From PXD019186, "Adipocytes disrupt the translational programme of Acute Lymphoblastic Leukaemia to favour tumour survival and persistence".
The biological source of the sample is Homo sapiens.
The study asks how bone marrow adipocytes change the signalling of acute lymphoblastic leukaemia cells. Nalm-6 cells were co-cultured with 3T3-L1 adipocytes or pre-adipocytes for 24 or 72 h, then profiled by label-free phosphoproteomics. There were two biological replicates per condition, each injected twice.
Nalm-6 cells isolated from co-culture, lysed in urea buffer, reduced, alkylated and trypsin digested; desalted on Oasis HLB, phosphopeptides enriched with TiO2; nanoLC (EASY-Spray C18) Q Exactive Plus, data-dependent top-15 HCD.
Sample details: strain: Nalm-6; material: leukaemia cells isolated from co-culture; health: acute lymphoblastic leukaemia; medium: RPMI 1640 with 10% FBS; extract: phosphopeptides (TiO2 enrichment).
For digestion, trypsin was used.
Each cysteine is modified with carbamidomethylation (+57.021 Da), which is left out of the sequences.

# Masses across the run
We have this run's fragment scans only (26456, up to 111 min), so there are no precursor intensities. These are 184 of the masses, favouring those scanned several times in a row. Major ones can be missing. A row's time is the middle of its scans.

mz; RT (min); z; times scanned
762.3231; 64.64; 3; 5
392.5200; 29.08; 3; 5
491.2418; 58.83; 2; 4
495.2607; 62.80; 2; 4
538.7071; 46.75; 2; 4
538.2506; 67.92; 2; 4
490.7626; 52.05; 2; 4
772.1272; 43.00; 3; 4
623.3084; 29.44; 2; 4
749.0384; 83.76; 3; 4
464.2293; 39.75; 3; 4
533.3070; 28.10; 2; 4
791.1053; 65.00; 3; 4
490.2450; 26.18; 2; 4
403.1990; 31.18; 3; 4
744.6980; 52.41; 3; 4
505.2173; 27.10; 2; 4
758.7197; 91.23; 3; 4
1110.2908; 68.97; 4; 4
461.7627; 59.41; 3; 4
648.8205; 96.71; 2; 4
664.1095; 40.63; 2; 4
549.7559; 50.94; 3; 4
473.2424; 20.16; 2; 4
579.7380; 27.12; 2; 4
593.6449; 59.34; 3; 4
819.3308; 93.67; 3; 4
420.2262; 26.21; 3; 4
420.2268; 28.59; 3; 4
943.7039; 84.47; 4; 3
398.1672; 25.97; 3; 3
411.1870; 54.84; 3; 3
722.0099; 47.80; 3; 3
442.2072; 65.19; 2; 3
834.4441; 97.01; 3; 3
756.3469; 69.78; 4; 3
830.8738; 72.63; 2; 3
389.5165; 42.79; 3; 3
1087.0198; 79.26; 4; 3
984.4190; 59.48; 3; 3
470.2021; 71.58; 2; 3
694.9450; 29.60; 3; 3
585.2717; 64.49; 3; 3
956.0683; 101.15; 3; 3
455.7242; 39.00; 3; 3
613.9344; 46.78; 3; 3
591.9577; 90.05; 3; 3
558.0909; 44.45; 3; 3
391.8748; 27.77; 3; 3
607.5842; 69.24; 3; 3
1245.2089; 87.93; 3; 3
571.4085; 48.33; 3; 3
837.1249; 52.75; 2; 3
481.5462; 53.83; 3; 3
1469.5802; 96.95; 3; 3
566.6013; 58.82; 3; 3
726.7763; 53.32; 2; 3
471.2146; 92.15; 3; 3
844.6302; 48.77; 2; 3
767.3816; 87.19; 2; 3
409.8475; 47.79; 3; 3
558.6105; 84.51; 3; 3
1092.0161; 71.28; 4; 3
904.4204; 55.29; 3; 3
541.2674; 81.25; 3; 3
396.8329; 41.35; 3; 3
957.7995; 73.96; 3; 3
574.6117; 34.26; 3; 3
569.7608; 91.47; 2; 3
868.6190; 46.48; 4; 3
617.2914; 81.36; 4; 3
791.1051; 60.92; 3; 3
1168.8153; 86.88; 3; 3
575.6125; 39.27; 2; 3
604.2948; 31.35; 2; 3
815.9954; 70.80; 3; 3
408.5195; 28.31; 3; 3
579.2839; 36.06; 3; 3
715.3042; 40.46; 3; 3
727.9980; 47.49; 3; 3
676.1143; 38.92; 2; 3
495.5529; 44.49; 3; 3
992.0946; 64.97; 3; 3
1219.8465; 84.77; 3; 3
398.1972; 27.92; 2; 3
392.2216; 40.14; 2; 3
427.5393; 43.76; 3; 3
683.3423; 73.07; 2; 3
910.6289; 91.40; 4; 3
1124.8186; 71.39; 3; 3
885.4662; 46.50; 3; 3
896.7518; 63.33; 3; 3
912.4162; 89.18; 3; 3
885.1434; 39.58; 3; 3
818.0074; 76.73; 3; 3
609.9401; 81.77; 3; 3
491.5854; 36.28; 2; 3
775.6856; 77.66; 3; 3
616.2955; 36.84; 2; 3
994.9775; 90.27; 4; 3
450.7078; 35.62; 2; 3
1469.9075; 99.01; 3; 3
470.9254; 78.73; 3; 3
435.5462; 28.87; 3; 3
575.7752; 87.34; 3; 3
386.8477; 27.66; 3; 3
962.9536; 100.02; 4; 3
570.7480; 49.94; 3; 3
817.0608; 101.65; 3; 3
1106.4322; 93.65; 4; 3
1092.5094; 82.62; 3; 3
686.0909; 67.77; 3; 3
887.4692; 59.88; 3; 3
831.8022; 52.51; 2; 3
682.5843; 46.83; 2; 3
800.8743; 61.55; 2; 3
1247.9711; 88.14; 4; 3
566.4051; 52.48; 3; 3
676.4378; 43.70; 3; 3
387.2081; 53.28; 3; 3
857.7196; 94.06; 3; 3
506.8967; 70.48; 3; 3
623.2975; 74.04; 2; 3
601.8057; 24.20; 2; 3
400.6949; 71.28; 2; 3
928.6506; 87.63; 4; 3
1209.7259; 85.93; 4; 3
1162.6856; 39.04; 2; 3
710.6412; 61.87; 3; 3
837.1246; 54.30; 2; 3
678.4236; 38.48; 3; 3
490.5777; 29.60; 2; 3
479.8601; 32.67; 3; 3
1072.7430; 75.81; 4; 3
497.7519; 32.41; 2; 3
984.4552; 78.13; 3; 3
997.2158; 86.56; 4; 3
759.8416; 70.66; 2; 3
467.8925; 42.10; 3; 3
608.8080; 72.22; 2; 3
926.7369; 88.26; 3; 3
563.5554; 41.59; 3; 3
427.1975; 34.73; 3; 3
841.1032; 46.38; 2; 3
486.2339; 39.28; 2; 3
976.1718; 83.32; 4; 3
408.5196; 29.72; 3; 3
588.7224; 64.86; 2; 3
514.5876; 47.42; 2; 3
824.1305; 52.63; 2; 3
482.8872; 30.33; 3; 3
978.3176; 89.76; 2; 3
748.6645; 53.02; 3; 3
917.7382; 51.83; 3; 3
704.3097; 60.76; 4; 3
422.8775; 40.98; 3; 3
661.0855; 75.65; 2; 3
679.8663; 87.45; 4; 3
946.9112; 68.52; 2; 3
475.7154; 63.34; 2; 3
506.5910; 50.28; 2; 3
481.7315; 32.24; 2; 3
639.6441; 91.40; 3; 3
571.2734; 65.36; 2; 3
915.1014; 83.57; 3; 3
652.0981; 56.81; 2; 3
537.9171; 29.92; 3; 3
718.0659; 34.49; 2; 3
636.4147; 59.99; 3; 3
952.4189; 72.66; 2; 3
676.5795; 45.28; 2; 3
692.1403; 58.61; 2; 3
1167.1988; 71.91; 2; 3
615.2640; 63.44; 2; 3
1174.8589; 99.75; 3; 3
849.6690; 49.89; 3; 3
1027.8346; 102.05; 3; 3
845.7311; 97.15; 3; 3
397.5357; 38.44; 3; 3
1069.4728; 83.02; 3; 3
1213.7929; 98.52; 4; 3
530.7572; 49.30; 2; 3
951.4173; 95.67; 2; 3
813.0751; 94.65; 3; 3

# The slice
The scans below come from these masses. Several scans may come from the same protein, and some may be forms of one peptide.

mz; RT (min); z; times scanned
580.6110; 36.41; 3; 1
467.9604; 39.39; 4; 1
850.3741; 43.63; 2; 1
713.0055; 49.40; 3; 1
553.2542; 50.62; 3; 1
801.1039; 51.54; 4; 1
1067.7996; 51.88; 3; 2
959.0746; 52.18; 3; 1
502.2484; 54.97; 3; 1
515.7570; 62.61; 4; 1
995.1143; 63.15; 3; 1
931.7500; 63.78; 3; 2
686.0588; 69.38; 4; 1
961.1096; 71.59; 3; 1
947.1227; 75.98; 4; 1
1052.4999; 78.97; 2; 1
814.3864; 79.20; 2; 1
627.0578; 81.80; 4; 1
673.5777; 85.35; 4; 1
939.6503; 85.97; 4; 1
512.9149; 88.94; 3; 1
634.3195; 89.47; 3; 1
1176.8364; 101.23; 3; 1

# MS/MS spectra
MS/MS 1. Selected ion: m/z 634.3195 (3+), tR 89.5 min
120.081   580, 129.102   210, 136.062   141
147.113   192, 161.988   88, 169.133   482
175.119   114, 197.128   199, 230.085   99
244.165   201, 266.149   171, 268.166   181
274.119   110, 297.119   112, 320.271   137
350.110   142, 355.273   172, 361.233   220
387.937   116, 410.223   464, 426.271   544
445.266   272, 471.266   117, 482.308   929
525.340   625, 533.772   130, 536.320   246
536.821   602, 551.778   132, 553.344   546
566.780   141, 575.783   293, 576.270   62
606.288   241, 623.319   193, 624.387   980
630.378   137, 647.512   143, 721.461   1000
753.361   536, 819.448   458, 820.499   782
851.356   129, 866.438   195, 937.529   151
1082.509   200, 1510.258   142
Peak annotations:
- 147.11: y1 +K
- 244.17: y2 +P
- 623.32: y5 +VLS(+79.97)
- 819.45: y7 +PV
- 410.22: y7 2+
- 606.29: b5
- 753.36: b6 +F
- 866.44: b7 +I
- 1082.51: b9 +TD
- 129.10: y1-H2O
- 426.27: y4-H3PO4
- 525.34: y5-H3PO4
- 721.46: y7-H3PO4
- 361.23: y7-H3PO4 2+
- 937.53: y9-H3PO4
- 169.13: int PV-CO
- 197.13: int PV
- 120.08: F immonium
Likeliest peptide: KYEQGFITDPVVLS(+79.97)PK (prob. 0.99)
From: Inosine-5'-monophosphate dehydrogenase 2 (IMPDH2, P12268)

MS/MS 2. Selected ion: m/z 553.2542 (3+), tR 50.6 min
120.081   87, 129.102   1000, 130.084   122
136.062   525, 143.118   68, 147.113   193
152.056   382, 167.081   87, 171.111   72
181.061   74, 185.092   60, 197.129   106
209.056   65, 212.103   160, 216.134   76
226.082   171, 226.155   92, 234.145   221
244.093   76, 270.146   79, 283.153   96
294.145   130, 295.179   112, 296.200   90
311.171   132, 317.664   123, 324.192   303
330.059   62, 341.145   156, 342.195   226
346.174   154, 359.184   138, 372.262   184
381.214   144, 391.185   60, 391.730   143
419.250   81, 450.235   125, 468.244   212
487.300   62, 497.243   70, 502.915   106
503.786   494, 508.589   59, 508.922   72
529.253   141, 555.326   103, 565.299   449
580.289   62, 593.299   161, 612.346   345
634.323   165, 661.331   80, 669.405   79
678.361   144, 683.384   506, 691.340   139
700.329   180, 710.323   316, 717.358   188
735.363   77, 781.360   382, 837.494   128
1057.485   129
Peak annotations:
- 147.11: y1 +K
- 234.15: y2 +S
- 381.21: y3 +F
- 468.24: y4 +S
- 565.30: y5 +P
- 283.15: y5 2+
- 244.09: b2 +EN
- 129.10: y1-H2O
- 130.08: y1-NH3
- 216.13: y2-H2O
- 450.24: y4-H2O
- 634.32: y6-H3PO4
- 317.66: y6-H3PO4 2+
- 735.36: y7-H3PO4
- 226.08: b2-H2O
- 678.36: b6-H2O
- 341.15: int PNE
- 120.08: F immonium
Likeliest peptide: ENIKPNETS(+79.97)PSFSK (prob. 0.98)
From: Ataxin-2 (ATXN2, Q99700)

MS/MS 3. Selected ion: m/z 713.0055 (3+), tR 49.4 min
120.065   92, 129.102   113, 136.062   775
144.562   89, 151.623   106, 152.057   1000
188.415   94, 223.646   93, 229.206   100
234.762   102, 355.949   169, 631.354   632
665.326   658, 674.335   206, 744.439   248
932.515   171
Peak annotations:
- 631.35: y6
- 744.44: y7 +L
- 932.52: y9 +ST
Likeliest peptide: S(+79.97)NSLDKHQQSSTLGNSVVR (prob. 0.35); SNS(+79.97)LDKHQQSSTLGNSVVR (prob. 0.10); SNSLDKHQQS(+79.97)STLGNSVVR (prob. 0.10)
These differ only in where the modification sits.
From: Dedicator of cytokinesis protein 9 (DOCK9, Q9BZ29), if the peptide is right

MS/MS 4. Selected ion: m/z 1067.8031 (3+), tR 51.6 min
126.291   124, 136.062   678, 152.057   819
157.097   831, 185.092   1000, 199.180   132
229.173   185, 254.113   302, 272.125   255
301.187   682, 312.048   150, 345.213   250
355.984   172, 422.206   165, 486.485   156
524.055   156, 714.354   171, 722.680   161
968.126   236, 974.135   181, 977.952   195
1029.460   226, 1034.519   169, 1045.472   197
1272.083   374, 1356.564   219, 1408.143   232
Peak annotations:
- 301.19: y3 +PGK
- 1356.56: y13
- 185.09: b2 +SP
- 272.13: b3 +S
- 254.11: b3-H2O
- 1272.08: b26-NH3 2+
- 157.10: a2
Likeliest peptide: SPSPSSPAAVNHHSSSDISPVSNESTSSS(+79.97)PGK (prob. 0.30); SPSPSSPAAVNHHSSSDISPVSNES(+79.97)TSSSPGK (prob. 0.05); SPSPSSPAAVNHHSSSDISPVSNESTS(+79.97)SSPGK (prob. 0.05); SPSPSSPAAVNHHSSSDISPVSNESTSS(+79.97)SPGK (prob. 0.05)
These differ only in where the modification sits.
From: Peroxisomal membrane protein PEX14 (PEX14, O75381), if the peptide is right

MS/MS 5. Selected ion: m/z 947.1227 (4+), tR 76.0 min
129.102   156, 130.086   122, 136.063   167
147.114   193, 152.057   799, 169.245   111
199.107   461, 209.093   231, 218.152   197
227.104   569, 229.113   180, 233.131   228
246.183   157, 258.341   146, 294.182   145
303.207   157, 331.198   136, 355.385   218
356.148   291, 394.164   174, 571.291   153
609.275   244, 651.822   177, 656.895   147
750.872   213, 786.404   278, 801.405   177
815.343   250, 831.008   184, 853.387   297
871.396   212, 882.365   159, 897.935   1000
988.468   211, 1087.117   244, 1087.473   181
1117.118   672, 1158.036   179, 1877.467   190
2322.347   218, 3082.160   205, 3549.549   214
Peak annotations:
- 147.11: y1 +K
- 218.15: y2 +A
- 871.40: y8
- 1087.47: y10 +SE
- 227.10: b2 +EP
- 129.10: y1-H2O
- 130.09: y1-NH3
- 853.39: y8-H2O
- 209.09: b2-H2O
- 199.11: a2
- 356.15: int PEE
Likeliest peptide: EPIPEEQEMDFRPVDEGEECS(+79.97)DSEGSHNEEAK (prob. 0.55)
From: GRB10-interacting GYF protein 2 (GIGYF2, Q6Y7W6), if the peptide is right

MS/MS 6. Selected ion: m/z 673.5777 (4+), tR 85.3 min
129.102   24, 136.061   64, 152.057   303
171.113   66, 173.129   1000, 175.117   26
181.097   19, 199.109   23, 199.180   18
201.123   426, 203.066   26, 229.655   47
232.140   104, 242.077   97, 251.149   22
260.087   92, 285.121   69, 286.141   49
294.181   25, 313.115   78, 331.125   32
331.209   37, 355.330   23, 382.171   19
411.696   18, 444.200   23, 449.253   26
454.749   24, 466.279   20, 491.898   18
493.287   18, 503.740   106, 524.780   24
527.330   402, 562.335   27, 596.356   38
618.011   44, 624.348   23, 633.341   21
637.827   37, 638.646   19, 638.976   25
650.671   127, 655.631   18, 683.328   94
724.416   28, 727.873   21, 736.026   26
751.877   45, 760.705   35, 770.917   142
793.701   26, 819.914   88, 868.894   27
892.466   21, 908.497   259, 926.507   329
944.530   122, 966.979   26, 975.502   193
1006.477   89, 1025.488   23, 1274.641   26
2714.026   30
Peak annotations:
- 175.12: y1 +R
- 232.14: y2 +G
- 331.21: y3 +V
- 527.33: y5 +PV
- 411.70: y7 2+ +QS(+79.97)
- 1006.48: y9 +PS
- 503.74: y9 2+
- 868.89: y15 2+
- 683.33: y18 3+ +PTL
- 736.03: y20 3+ +SA
- 201.12: b2 +SL
- 596.36: y6-H3PO4
- 724.42: y7-H3PO4
- 908.50: y9-H3PO4
- 454.75: y9-H3PO4 2+
- 819.91: y15-H3PO4 2+
- 975.50: y18-H3PO4 2+
- 173.13: a2
- 171.11: int LG
- 181.10: int PT-H2O
- 199.11: int PT
- 203.07: int DS
- 242.08: int GDS-H2O
- 251.15: int LH
- 260.09: int GDS
- 286.14: int LGD
- 331.13: int GDSA
- 449.25: int PTLH
- 493.29: int HLNK
- 562.34: int PTLHL
Likeliest peptide: SLLGDSAPTLHLNKGT(+79.97)PSQS(+79.97)PVVGR (prob. 0.95)
From: Arf-GAP domain and FG repeat-containing protein 1 (AGFG1, P52594)

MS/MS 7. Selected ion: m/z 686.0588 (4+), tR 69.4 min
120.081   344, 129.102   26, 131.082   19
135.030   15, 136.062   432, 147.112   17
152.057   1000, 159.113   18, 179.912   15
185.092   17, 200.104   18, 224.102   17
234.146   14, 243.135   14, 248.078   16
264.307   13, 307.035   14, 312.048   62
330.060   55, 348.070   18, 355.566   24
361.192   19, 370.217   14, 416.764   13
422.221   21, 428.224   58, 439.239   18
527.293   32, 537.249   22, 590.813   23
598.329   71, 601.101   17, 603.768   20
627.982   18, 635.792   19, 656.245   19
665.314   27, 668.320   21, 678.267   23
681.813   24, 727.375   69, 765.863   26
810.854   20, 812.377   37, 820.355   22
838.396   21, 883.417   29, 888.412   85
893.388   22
Peak annotations:
- 147.11: y1 +K
- 234.15: y2 +S
- 422.22: y4 +ST
- 537.25: y5 +D
- 665.31: y6 +Q
- 812.38: y7 +F
- 883.42: y8 +A
- 681.81: y12 2+
- 765.86: y14 2+ +PA
- 888.41: y17 2+ +GTS
- 129.10: y1-H2O
- 668.32: b7-H3PO4
- 131.08: a2
- 120.08: F immonium
Likeliest peptide: SAS(+79.97)PTIEAQGTSPAHDNIAFQDSTSK with an M+1 precursor (prob. 0.60); S(+79.97)ASPTIEAQGTSPAHDNIAFQDSTSK with an M+1 precursor (prob. 0.15); SASPT(+79.97)IEAQGTSPAHDNIAFQDSTSK with an M+1 precursor (prob. 0.10)
These differ only in where the modification sits.
From: Inositol 1,4,5-triphosphate receptor associated 2 (IRAG2, Q12912)

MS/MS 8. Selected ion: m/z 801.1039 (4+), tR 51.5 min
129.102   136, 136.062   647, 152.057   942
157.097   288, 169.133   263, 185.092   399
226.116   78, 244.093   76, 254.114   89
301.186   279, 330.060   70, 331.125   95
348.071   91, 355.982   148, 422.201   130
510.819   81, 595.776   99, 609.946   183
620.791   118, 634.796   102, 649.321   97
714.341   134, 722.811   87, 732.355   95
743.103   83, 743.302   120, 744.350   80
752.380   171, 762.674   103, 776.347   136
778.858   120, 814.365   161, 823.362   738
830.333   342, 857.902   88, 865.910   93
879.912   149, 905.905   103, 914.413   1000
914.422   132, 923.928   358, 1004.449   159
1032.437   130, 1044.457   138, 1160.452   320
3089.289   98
Peak annotations:
- 301.19: y3 +PGK
- 743.30: y7
- 830.33: y8 +S
- 1160.45: y11 +SNE
- 778.86: y15 2+
- 185.09: b2 +SP
- 823.36: b17 2+
- 879.91: b18 2+ +I
- 129.10: y1-H2O
- 732.36: y8-H3PO4
- 254.11: b3-H2O
- 814.37: b17-H2O 2+
- 914.41: b19-H2O 2+
- 157.10: a2
- 244.09: int NE
- 331.13: int SNE
Likeliest peptide: SPSPSSPAAVNHHSSSDISPVSNESTSSS(+79.97)PGK (prob. 0.40); SPSPSSPAAVNHHSSSDISPVSNESTSS(+79.97)SPGK (prob. 0.10); SPSPSSPAAVNHHSSSDISPVSNESTS(+79.97)SSPGK (prob. 0.05)
These differ only in where the modification sits.
From: Peroxisomal membrane protein PEX14 (PEX14, O75381), if the peptide is right

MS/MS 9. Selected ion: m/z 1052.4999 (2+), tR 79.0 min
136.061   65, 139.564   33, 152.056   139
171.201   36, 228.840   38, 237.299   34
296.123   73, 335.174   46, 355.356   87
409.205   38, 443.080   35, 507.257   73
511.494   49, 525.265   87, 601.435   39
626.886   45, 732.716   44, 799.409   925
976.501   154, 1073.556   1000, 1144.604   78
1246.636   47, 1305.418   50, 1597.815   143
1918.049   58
Peak annotations:
- 976.50: y9
- 1073.56: y10 +P
- 1144.60: y11 +A
- 1597.82: y16
- 799.41: y16 2+
- 296.12: b3-H3PO4
- 409.21: b4-H3PO4
- 525.27: int PPSATA
Likeliest peptide: S(+79.97)EPLPPSATAPPPPGPMQPR (prob. 0.90)
From: Histone deacetylase 7 (HDAC7, Q8WUI4)

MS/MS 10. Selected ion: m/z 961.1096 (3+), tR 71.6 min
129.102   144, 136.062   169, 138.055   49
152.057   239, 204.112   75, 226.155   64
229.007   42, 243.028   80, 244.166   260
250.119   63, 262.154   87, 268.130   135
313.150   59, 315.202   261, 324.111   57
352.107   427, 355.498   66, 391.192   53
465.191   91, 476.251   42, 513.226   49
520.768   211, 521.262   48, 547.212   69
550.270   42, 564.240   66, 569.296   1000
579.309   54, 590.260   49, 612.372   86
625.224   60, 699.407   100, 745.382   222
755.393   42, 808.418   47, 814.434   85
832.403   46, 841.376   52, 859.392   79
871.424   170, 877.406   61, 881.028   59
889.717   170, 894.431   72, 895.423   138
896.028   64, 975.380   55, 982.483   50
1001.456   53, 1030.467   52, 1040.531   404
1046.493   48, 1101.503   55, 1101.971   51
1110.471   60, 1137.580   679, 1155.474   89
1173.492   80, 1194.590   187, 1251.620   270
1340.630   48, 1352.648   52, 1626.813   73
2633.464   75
Peak annotations:
- 244.17: y2 +PK
- 315.20: y3 +A
- 612.37: y6 +PTV
- 699.41: y7 +S
- 814.43: y8 +D
- 1040.53: y10 +PE
- 520.77: y10 2+
- 1137.58: y11 +P
- 569.30: y11 2+
- 1194.59: y12 +G
- 1251.62: y13 +G
- 1352.65: y14 +T
- 513.23: b6
- 975.38: b10
- 1173.49: b12 +PT
- 129.10: y1-H2O
- 226.16: y2-H2O
- 877.41: b10-H3PO4
- 1155.47: b12-H2O
- 313.15: int TGGP
Likeliest peptide: AGPEGTS(+79.97)PPTPTPSTATGGPPEDSPTVAPK (prob. 0.60); AGPEGTSPPT(+79.97)PTPSTATGGPPEDSPTVAPK (prob. 0.15); AGPEGTSPPTPT(+79.97)PSTATGGPPEDSPTVAPK (prob. 0.10)
These differ only in where the modification sits.
From: Histone-lysine N-methyltransferase 2B (KMT2B, Q9UMN6)

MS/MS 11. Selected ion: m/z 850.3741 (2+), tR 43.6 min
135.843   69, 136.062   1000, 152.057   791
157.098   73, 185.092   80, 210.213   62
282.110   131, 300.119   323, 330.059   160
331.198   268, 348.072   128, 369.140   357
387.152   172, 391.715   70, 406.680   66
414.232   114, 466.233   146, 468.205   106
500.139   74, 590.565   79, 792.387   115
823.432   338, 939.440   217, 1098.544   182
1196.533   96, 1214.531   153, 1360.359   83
Peak annotations:
- 331.20: y3 +PSK
- 1214.53: y12
- 185.09: b2 +PS
- 300.12: b3 +D
- 387.15: b4 +S
- 414.23: y4-H3PO4
- 282.11: b3-H2O
- 369.14: b4-H2O
- 468.21: b5-H2O
- 157.10: a2
Likeliest peptide: PSDSVSSTPAATST(+79.97)PSK (prob. 0.50); PSDSVSST(+79.97)PAATSTPSK (prob. 0.15); PSDSVSSTPAATS(+79.97)TPSK (prob. 0.05)
These differ only in where the modification sits.
From: Cip1-interacting zinc finger protein (CIZ1, Q9ULV3), if the peptide is right

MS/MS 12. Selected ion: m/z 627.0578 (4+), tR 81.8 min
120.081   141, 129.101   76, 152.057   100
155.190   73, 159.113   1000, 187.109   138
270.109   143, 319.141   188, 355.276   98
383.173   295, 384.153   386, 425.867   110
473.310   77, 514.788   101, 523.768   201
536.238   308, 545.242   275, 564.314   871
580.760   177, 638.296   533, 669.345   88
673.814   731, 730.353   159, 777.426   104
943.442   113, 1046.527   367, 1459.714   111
Peak annotations: no ion series assigned
Likeliest peptide: no peptide assigned

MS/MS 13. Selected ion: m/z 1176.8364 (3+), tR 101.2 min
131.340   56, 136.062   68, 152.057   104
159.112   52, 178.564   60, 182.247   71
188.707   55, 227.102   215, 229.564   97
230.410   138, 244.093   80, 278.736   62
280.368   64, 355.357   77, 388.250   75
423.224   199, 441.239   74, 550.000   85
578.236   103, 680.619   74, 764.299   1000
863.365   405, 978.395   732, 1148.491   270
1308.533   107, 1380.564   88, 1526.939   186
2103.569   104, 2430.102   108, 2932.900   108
Peak annotations:
- 578.24: y4
- 764.30: y6 +GE
- 863.37: y7 +V
- 978.40: y8 +D
- 1148.49: y10 +GL
- 1308.53: y11 +C
- 441.24: b4
- 423.22: b4-H2O
- 227.10: int PE
- 244.09: int NE
Likeliest peptide: TLPEPVGTQVSMEEIQNES(+79.97)ACGLDVGECENR (prob. 0.30); TLPEPVGTQVS(+79.97)MEEIQNESACGLDVGECENR (prob. 0.15); TLPEPVGT(+79.97)QVSMEEIQNESACGLDVGECENR (prob. 0.10)
These differ only in where the modification sits.
From: Cip1-interacting zinc finger protein (CIZ1, Q9ULV3), if the peptide is right

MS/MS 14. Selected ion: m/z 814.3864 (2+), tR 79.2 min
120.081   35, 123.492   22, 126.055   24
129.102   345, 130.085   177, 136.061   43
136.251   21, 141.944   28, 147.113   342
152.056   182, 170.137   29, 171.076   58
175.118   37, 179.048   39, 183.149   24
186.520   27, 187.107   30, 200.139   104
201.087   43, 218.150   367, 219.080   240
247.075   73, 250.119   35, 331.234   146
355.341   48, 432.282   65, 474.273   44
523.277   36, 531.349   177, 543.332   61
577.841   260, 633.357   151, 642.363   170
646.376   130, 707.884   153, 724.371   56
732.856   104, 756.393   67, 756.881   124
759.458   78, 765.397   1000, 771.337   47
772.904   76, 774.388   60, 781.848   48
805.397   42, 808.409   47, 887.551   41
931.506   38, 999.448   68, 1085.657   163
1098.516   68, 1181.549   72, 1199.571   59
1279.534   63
Peak annotations:
- 147.11: y1 +K
- 218.15: y2 +A
- 331.23: y3 +L
- 432.28: y4 +T
- 531.35: y5 +V
- 646.38: y6 +D
- 759.46: y7 +L
- 887.55: y8 +K
- 1085.66: y10 +PT
- 543.33: y10 2+
- 247.08: b2 +DM
- 129.10: y1-H2O
- 130.09: y1-NH3
- 200.14: y2-H2O
- 577.84: y11-H3PO4 2+
- 642.36: y12-H3PO4 2+
- 707.88: y13-H3PO4 2+
- 771.34: b7-H3PO4
- 999.45: b9-H3PO4
- 1098.52: b10-H3PO4
- 1199.57: b11-H3PO4
- 1279.53: b11-H2O
- 219.08: a2
- 765.40: parent-H3PO4 2+
Likeliest peptide: DMES(+79.97)PTKLDVTLAK (prob. 0.99)
From: Microtubule-associated protein 4 (MAP4, P27816)

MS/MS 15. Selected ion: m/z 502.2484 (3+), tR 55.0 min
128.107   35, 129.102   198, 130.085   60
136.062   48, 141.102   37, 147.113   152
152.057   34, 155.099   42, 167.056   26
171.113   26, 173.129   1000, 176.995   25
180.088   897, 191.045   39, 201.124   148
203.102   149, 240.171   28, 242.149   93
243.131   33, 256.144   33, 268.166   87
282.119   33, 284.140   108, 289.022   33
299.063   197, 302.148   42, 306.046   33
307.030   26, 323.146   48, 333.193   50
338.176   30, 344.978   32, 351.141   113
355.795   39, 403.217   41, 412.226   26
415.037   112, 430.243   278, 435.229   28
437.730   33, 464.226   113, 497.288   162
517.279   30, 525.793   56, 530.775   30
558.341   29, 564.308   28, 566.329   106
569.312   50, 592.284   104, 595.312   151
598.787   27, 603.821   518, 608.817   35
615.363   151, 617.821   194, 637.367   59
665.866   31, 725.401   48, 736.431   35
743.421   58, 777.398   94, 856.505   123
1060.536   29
Peak annotations:
- 147.11: y1 +K
- 333.19: y2 +W
- 430.24: y3 +P
- 558.34: y4 +K
- 615.36: y5 +G
- 743.42: y6 +Q
- 856.51: y7 +L
- 497.29: y8 2+ +H
- 525.79: y9 2+ +G
- 569.31: y10 2+ +S
- 201.12: b2 +SL
- 129.10: y1-H2O
- 130.09: y1-NH3
- 517.28: y9-NH3 2+
- 603.82: y11-H3PO4 2+
- 173.13: a2
- 242.15: int LQ
- 256.14: int PW-CO
- 282.12: int SGH
- 284.14: int PW
Likeliest peptide: SLS(+79.97)SGHLQGKPWK (prob. 0.95)
From: Centrosomal protein of 41 kDa (CEP41, Q9BYV8)

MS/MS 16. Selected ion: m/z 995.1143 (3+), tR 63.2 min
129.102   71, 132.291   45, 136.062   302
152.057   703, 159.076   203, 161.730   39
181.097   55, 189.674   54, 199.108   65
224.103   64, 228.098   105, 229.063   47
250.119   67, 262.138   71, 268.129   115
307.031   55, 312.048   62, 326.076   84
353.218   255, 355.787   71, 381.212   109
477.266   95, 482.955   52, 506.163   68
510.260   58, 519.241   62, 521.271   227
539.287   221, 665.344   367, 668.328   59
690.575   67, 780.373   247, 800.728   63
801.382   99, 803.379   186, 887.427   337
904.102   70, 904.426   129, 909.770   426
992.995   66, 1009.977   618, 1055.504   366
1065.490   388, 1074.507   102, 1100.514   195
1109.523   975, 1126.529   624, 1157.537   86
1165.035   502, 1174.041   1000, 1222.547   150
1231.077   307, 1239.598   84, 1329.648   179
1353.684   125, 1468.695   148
Peak annotations:
- 262.14: y2 +DK
- 477.27: y4 +SK
- 665.34: y6 +ST
- 780.37: y7 +D
- 1055.50: y9 +FQ
- 1126.53: y10 +A
- 1353.68: y12 +NI
- 1468.70: y13 +D
- 803.38: y14 2+ +H
- 887.43: y16 2+ +PA
- 1009.98: y19 2+ +GTS
- 1109.52: y21 2+ +AQ
- 1174.04: y22 2+ +E
- 1329.65: y25 2+ +PTI
- 159.08: b2 +SA
- 326.08: b3 +S(+79.97)
- 129.10: y1-H2O
- 519.24: y9-H2O 2+
- 1065.49: y20-NH3 2+
- 1100.51: y21-H2O 2+
- 1165.04: y22-H2O 2+
- 228.10: b3-H3PO4
- 506.16: b5-H2O
- 539.29: b6-H3PO4
- 668.33: b7-H3PO4
- 181.10: int PT-H2O
- 199.11: int PT
Likeliest peptide: SAS(+79.97)PTIEAQGTSPAHDNIAFQDSTSKDK (prob. 0.95)
From: Inositol 1,4,5-triphosphate receptor associated 2 (IRAG2, Q12912)

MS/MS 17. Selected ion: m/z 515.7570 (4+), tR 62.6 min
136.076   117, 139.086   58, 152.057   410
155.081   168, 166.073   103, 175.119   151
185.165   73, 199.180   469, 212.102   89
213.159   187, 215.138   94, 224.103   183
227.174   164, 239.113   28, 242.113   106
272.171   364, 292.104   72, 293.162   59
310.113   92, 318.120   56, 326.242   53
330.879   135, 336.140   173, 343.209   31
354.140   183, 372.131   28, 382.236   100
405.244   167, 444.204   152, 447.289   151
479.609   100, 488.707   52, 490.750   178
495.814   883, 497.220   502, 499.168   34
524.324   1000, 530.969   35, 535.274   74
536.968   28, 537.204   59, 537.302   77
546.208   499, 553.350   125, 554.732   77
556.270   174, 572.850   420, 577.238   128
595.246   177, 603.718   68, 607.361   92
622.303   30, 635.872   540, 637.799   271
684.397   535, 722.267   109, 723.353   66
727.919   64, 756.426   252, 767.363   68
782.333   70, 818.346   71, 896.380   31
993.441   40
Peak annotations:
- 175.12: y1 +R
- 343.21: y3 +PA
- 553.35: y5 +PL
- 447.29: y8 2+ +ALR
- 495.81: y9 2+ +P
- 330.88: y9 3+
- 524.32: y10 2+ +G
- 572.85: y11 2+ +P
- 382.24: y11 3+
- 354.14: b3 +DTH
- 595.25: b6 +PGS
- 607.36: y12-H3PO4 2+
- 635.87: y13-H3PO4 2+
- 684.40: y14-H3PO4 2+
- 727.92: y15-H3PO4 2+
- 756.43: y16-H3PO4 2+
- 577.24: b6-H2O
- 818.35: b9-H3PO4
- 155.08: int PG
- 224.10: int PGS-H2O
- 239.11: int TH
- 242.11: int PGS
Likeliest peptide: DTHPGSPGS(+79.97)PGPALRPLPAR (prob. 0.98)
From: Zinc finger protein 444 (ZNF444, Q8N0Y2)

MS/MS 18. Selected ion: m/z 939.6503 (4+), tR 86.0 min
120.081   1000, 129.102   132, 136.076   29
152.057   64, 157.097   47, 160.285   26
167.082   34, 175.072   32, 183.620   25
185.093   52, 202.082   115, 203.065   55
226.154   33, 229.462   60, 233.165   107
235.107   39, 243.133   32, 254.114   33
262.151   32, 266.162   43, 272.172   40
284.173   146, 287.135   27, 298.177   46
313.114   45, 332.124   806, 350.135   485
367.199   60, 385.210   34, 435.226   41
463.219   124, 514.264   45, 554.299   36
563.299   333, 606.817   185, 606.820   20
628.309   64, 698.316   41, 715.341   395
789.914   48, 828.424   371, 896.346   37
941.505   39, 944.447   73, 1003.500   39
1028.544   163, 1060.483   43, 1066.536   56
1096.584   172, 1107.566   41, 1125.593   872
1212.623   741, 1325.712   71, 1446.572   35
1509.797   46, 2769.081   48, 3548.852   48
Peak annotations:
- 284.17: y2 +HK
- 514.26: y4 +TE
- 628.31: y5 +N
- 715.34: y6 +S
- 828.42: y7 +L
- 941.51: y8 +I
- 1028.54: y9 +S
- 1125.59: y10 +P
- 563.30: y10 2+
- 1212.62: y11 +S
- 606.82: y11 2+
- 1325.71: y12 +I
- 1509.80: y14 +PS
- 944.45: y17 2+ +PNS(+79.97)
- 203.07: b2 +DS
- 350.14: b3 +F
- 463.22: b4 +I
- 129.10: y1-H2O
- 266.16: y2-H2O
- 698.32: y6-NH3
- 554.30: y10-H2O 2+
- 789.91: y15-H3PO4 2+
- 332.12: b3-H2O
- 175.07: a2
- 435.23: a4
- 157.10: int PS-CO
- 167.08: int PS-H2O
- 185.09: int PS
- 202.08: int SN
- 226.15: int KP
- 235.11: int SF
- 243.13: int IE
- 298.18: int PSI
- 385.21: int PSIS
- 120.08: F immonium
Likeliest peptide: DSFIENS(+79.97)SSNCTSGSSKPNS(+79.97)PSISPSILSNTEHK (prob. 0.15); DSFIENSS(+79.97)SNCTSGSSKPNS(+79.97)PSISPSILSNTEHK (prob. 0.15); DSFIENSSS(+79.97)NCTSGSSKPNS(+79.97)PSISPSILSNTEHK (prob. 0.15); DSFIENSSSNCTS(+79.97)GSSKPNS(+79.97)PSISPSILSNTEHK (prob. 0.10)
These differ only in where the modification sits.
From: Ataxin-2 (ATXN2, Q99700), if the peptide is right

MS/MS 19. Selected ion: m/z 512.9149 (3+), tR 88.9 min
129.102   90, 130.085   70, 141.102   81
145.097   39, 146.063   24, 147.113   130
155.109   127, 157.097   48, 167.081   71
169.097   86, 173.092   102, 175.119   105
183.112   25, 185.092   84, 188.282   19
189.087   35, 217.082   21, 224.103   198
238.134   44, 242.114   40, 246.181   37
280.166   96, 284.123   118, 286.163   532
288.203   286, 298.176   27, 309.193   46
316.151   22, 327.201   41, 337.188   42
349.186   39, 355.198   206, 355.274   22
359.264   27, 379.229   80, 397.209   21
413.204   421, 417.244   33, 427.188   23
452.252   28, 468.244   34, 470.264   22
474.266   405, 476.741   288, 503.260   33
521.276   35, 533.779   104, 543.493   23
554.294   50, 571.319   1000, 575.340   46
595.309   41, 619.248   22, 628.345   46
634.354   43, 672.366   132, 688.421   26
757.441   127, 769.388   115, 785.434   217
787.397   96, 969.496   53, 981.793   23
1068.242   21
Peak annotations:
- 175.12: y1 +R
- 288.20: y2 +L
- 417.24: y3 +E
- 474.27: y4 +G
- 571.32: y5 +P
- 286.16: y5 2+
- 672.37: y6 +T
- 787.40: y7 +D
- 173.09: b2 +AT
- 470.26: b5 +SLP
- 554.29: y5-NH3
- 769.39: y7-H2O
- 969.50: y9-H3PO4
- 533.78: y10-H3PO4 2+
- 242.11: b3-H2O
- 355.20: b4-H2O
- 452.25: b5-H2O
- 619.25: b6-H2O
- 145.10: a2
- 189.09: int TS
- 217.08: int DT
- 280.17: int SLP-H2O
- 284.12: int PGE
- 298.18: int SLP
- 397.21: int PGEL
Likeliest peptide: ATSLPS(+79.97)LDTPGELR (prob. 0.85); ATS(+79.97)LPSLDTPGELR (prob. 0.10)
These differ only in where the modification sits.
From: Docking protein 3 (DOK3, Q7L591)

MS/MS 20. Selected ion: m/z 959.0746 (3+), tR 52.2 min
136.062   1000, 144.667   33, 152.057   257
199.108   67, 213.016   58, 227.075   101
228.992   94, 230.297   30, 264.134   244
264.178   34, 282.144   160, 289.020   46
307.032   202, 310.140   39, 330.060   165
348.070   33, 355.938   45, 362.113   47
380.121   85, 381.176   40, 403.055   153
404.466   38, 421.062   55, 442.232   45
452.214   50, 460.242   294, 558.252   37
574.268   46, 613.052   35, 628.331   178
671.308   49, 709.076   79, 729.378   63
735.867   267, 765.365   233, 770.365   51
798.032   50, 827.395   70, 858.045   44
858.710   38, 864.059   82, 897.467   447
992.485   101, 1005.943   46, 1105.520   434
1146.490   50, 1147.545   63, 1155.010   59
Peak annotations:
- 460.24: y4
- 628.33: y6 +PA
- 729.38: y7 +T
- 897.47: y9 +PA
- 735.87: y14 2+
- 1005.94: y19 2+
- 442.23: y4-H2O
- 827.40: y16-H3PO4 2+
- 992.49: y20-H3PO4 2+
- 1105.52: y22-H3PO4 2+
- 574.27: int PCTSK
Likeliest peptide: TS(+79.97)PTTPEASATNS(+79.97)PCTSKPATPAPSEK (prob. 0.55); TSPTT(+79.97)PEASATNS(+79.97)PCTSKPATPAPSEK (prob. 0.15); T(+79.97)SPTTPEASATNS(+79.97)PCTSKPATPAPSEK (prob. 0.10); TSPT(+79.97)TPEASATNS(+79.97)PCTSKPATPAPSEK (prob. 0.05)
These differ only in where the modification sits.
From: Chromodomain-helicase-DNA-binding protein 3 (CHD3, Q12873)

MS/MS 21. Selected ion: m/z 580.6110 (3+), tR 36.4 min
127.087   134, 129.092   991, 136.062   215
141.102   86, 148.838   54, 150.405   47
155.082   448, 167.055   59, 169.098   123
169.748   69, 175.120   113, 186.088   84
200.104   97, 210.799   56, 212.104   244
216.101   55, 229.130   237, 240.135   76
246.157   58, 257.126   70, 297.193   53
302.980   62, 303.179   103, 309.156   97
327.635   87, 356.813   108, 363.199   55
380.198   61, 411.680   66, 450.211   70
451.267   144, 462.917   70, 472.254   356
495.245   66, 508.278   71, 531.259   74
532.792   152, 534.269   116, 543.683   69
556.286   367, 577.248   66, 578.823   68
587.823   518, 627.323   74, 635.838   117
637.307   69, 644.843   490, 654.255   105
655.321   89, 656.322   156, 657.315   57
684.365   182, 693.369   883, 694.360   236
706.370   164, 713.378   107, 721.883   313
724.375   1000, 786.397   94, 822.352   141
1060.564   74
Peak annotations:
- 175.12: y1 +R
- 303.18: y2 +Q
- 654.26: y5 +PSS(+79.97)
- 327.64: y5 2+
- 822.35: y7 +PA
- 411.68: y7 2+
- 200.10: b3 +AGA
- 257.13: b4 +G
- 508.28: b12 2+
- 635.84: b15 2+ +APS
- 556.29: y5-H3PO4
- 627.32: y6-H3PO4
- 724.38: y7-H3PO4
- 587.82: y11-H3PO4 2+
- 656.32: y12-H2O 2+
- 644.84: y13-H3PO4 2+
- 693.37: y14-H3PO4 2+
- 721.88: y15-H3PO4 2+
- 450.21: b7-H2O
- 229.13: a4
- 127.09: int GP-CO
- 141.10: int PA-CO
- 155.08: int GP
- 169.10: int PA
- 186.09: int GAG
- 212.10: int GPG
- 297.19: int KPA
- 309.16: int PGGP
- 451.27: int PPQK
- 534.27: int PGGPPQ
Likeliest peptide: AGAGPGGPPQKPAPSS(+79.97)QR (prob. 0.55); AGAGPGGPPQKPAPS(+79.97)SQR (prob. 0.45)
These differ only in where the modification sits.
From: U3 small nucleolar RNA-associated protein 18 homolog (UTP18, Q9Y5J1)

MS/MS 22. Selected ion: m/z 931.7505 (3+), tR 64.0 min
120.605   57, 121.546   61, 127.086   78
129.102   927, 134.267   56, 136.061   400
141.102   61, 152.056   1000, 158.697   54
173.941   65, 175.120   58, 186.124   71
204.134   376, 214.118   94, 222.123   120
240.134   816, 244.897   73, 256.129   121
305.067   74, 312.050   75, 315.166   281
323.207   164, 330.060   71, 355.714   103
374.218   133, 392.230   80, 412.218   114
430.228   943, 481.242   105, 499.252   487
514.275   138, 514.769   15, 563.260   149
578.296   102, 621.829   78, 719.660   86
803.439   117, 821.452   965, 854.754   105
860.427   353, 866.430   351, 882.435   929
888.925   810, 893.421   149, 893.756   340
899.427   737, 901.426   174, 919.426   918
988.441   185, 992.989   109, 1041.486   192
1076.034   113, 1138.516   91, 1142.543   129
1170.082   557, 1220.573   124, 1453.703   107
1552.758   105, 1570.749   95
Peak annotations:
- 204.13: y2 +GK
- 430.23: y4 +PE
- 919.43: y8
- 315.17: b3 +EKG
- 412.22: b4 +P
- 1570.75: b16
- 129.10: y1-H2O
- 186.12: y2-H2O
- 499.25: y5-H3PO4
- 821.45: y8-H3PO4
- 901.43: y8-H2O
- 988.44: y9-H3PO4
- 563.26: y10-H3PO4 2+
- 1041.49: y20-H3PO4 2+
- 240.13: b2-H2O
- 1552.76: b16-H2O
- 888.93: b18-H3PO4 2+
- 256.13: int GPT
- 323.21: int PPK
Likeliest peptide: EKGPTTGEGALDLSDVHS(+79.97)PPKS(+79.97)PEGK (prob. 0.90)
From: Centrosomal protein 43 (CEP43, O95684)

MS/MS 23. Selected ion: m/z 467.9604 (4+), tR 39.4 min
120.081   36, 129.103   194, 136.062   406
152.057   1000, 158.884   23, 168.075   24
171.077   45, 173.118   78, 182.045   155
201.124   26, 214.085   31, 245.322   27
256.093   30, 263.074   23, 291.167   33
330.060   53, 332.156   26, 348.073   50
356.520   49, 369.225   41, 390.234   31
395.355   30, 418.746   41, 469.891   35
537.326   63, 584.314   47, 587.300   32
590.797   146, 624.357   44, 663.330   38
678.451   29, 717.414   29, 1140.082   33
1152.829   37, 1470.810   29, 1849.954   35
Peak annotations:
- 537.33: y4
- 624.36: y5 +S
- 369.23: y6 2+ +L
- 263.07: b2 +DM(+15.99)
- 129.10: y1-H2O
- 590.80: y11-H3PO4 2+
Likeliest peptide: DM(+15.99)SLKDS(+79.97)GSDLSHRPK (prob. 0.50); DM(+15.99)SLKDSGS(+79.97)DLSHRPK (prob. 0.35); DM(+15.99)S(+79.97)LKDSGSDLSHRPK (prob. 0.05)
These differ only in where the modification sits.
From: Histone acetyltransferase KAT7 (KAT7, O95251)

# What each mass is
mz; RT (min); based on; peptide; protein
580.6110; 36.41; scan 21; AGAGPGGPPQKPAPSS(+79.97)QR (site uncertain); UTP18
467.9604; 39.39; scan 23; DM(+15.99)SLKDS(+79.97)GSDLSHRPK (site uncertain); KAT7
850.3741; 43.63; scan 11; PSDSVSSTPAATST(+79.97)PSK (uncertain); CIZ1, if the peptide is right
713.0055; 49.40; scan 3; S(+79.97)NSLDKHQQSSTLGNSVVR (only a guess); DOCK9, if the peptide is right
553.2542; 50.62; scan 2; ENIKPNETS(+79.97)PSFSK; ATXN2
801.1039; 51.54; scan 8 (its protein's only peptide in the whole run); SPSPSSPAAVNHHSSSDISPVSNESTSSS(+79.97)PGK (only a guess); PEX14, if the peptide is right (rests on one peptide)
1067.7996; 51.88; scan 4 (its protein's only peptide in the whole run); SPSPSSPAAVNHHSSSDISPVSNESTSSS(+79.97)PGK (only a guess); PEX14, if the peptide is right (rests on one peptide)
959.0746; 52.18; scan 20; TS(+79.97)PTTPEASATNS(+79.97)PCTSKPATPAPSEK (site uncertain); CHD3
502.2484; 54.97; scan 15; SLS(+79.97)SGHLQGKPWK; CEP41
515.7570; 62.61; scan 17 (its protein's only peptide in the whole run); DTHPGSPGS(+79.97)PGPALRPLPAR; ZNF444 (rests on one peptide)
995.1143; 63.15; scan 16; SAS(+79.97)PTIEAQGTSPAHDNIAFQDSTSKDK; IRAG2
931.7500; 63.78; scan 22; EKGPTTGEGALDLSDVHS(+79.97)PPKS(+79.97)PEGK; CEP43
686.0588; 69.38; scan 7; SAS(+79.97)PTIEAQGTSPAHDNIAFQDSTSK with an M+1 precursor (site uncertain); IRAG2
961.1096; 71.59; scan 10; AGPEGTS(+79.97)PPTPTPSTATGGPPEDSPTVAPK (site uncertain); KMT2B
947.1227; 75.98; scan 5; EPIPEEQEMDFRPVDEGEECS(+79.97)DSEGSHNEEAK (uncertain); GIGYF2, if the peptide is right
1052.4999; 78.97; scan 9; S(+79.97)EPLPPSATAPPPPGPMQPR; HDAC7
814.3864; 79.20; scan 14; DMES(+79.97)PTKLDVTLAK; MAP4
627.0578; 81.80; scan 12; not assigned; -
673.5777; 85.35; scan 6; SLLGDSAPTLHLNKGT(+79.97)PSQS(+79.97)PVVGR; AGFG1
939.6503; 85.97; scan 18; DSFIENS(+79.97)SSNCTSGSSKPNS(+79.97)PSISPSILSNTEHK (only a guess); ATXN2, if the peptide is right
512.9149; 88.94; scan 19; ATSLPS(+79.97)LDTPGELR (site uncertain); DOK3
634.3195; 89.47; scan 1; KYEQGFITDPVVLS(+79.97)PK; IMPDH2
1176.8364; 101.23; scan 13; TLPEPVGTQVSMEEIQNES(+79.97)ACGLDVGECENR (only a guess); CIZ1, if the peptide is right

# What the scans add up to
- Scans 7 and 16: 2 peptides of Inositol 1,4,5-triphosphate receptor associated 2 (IRAG2, Q12912). These scans cover residues 129-156 of its 555 residues.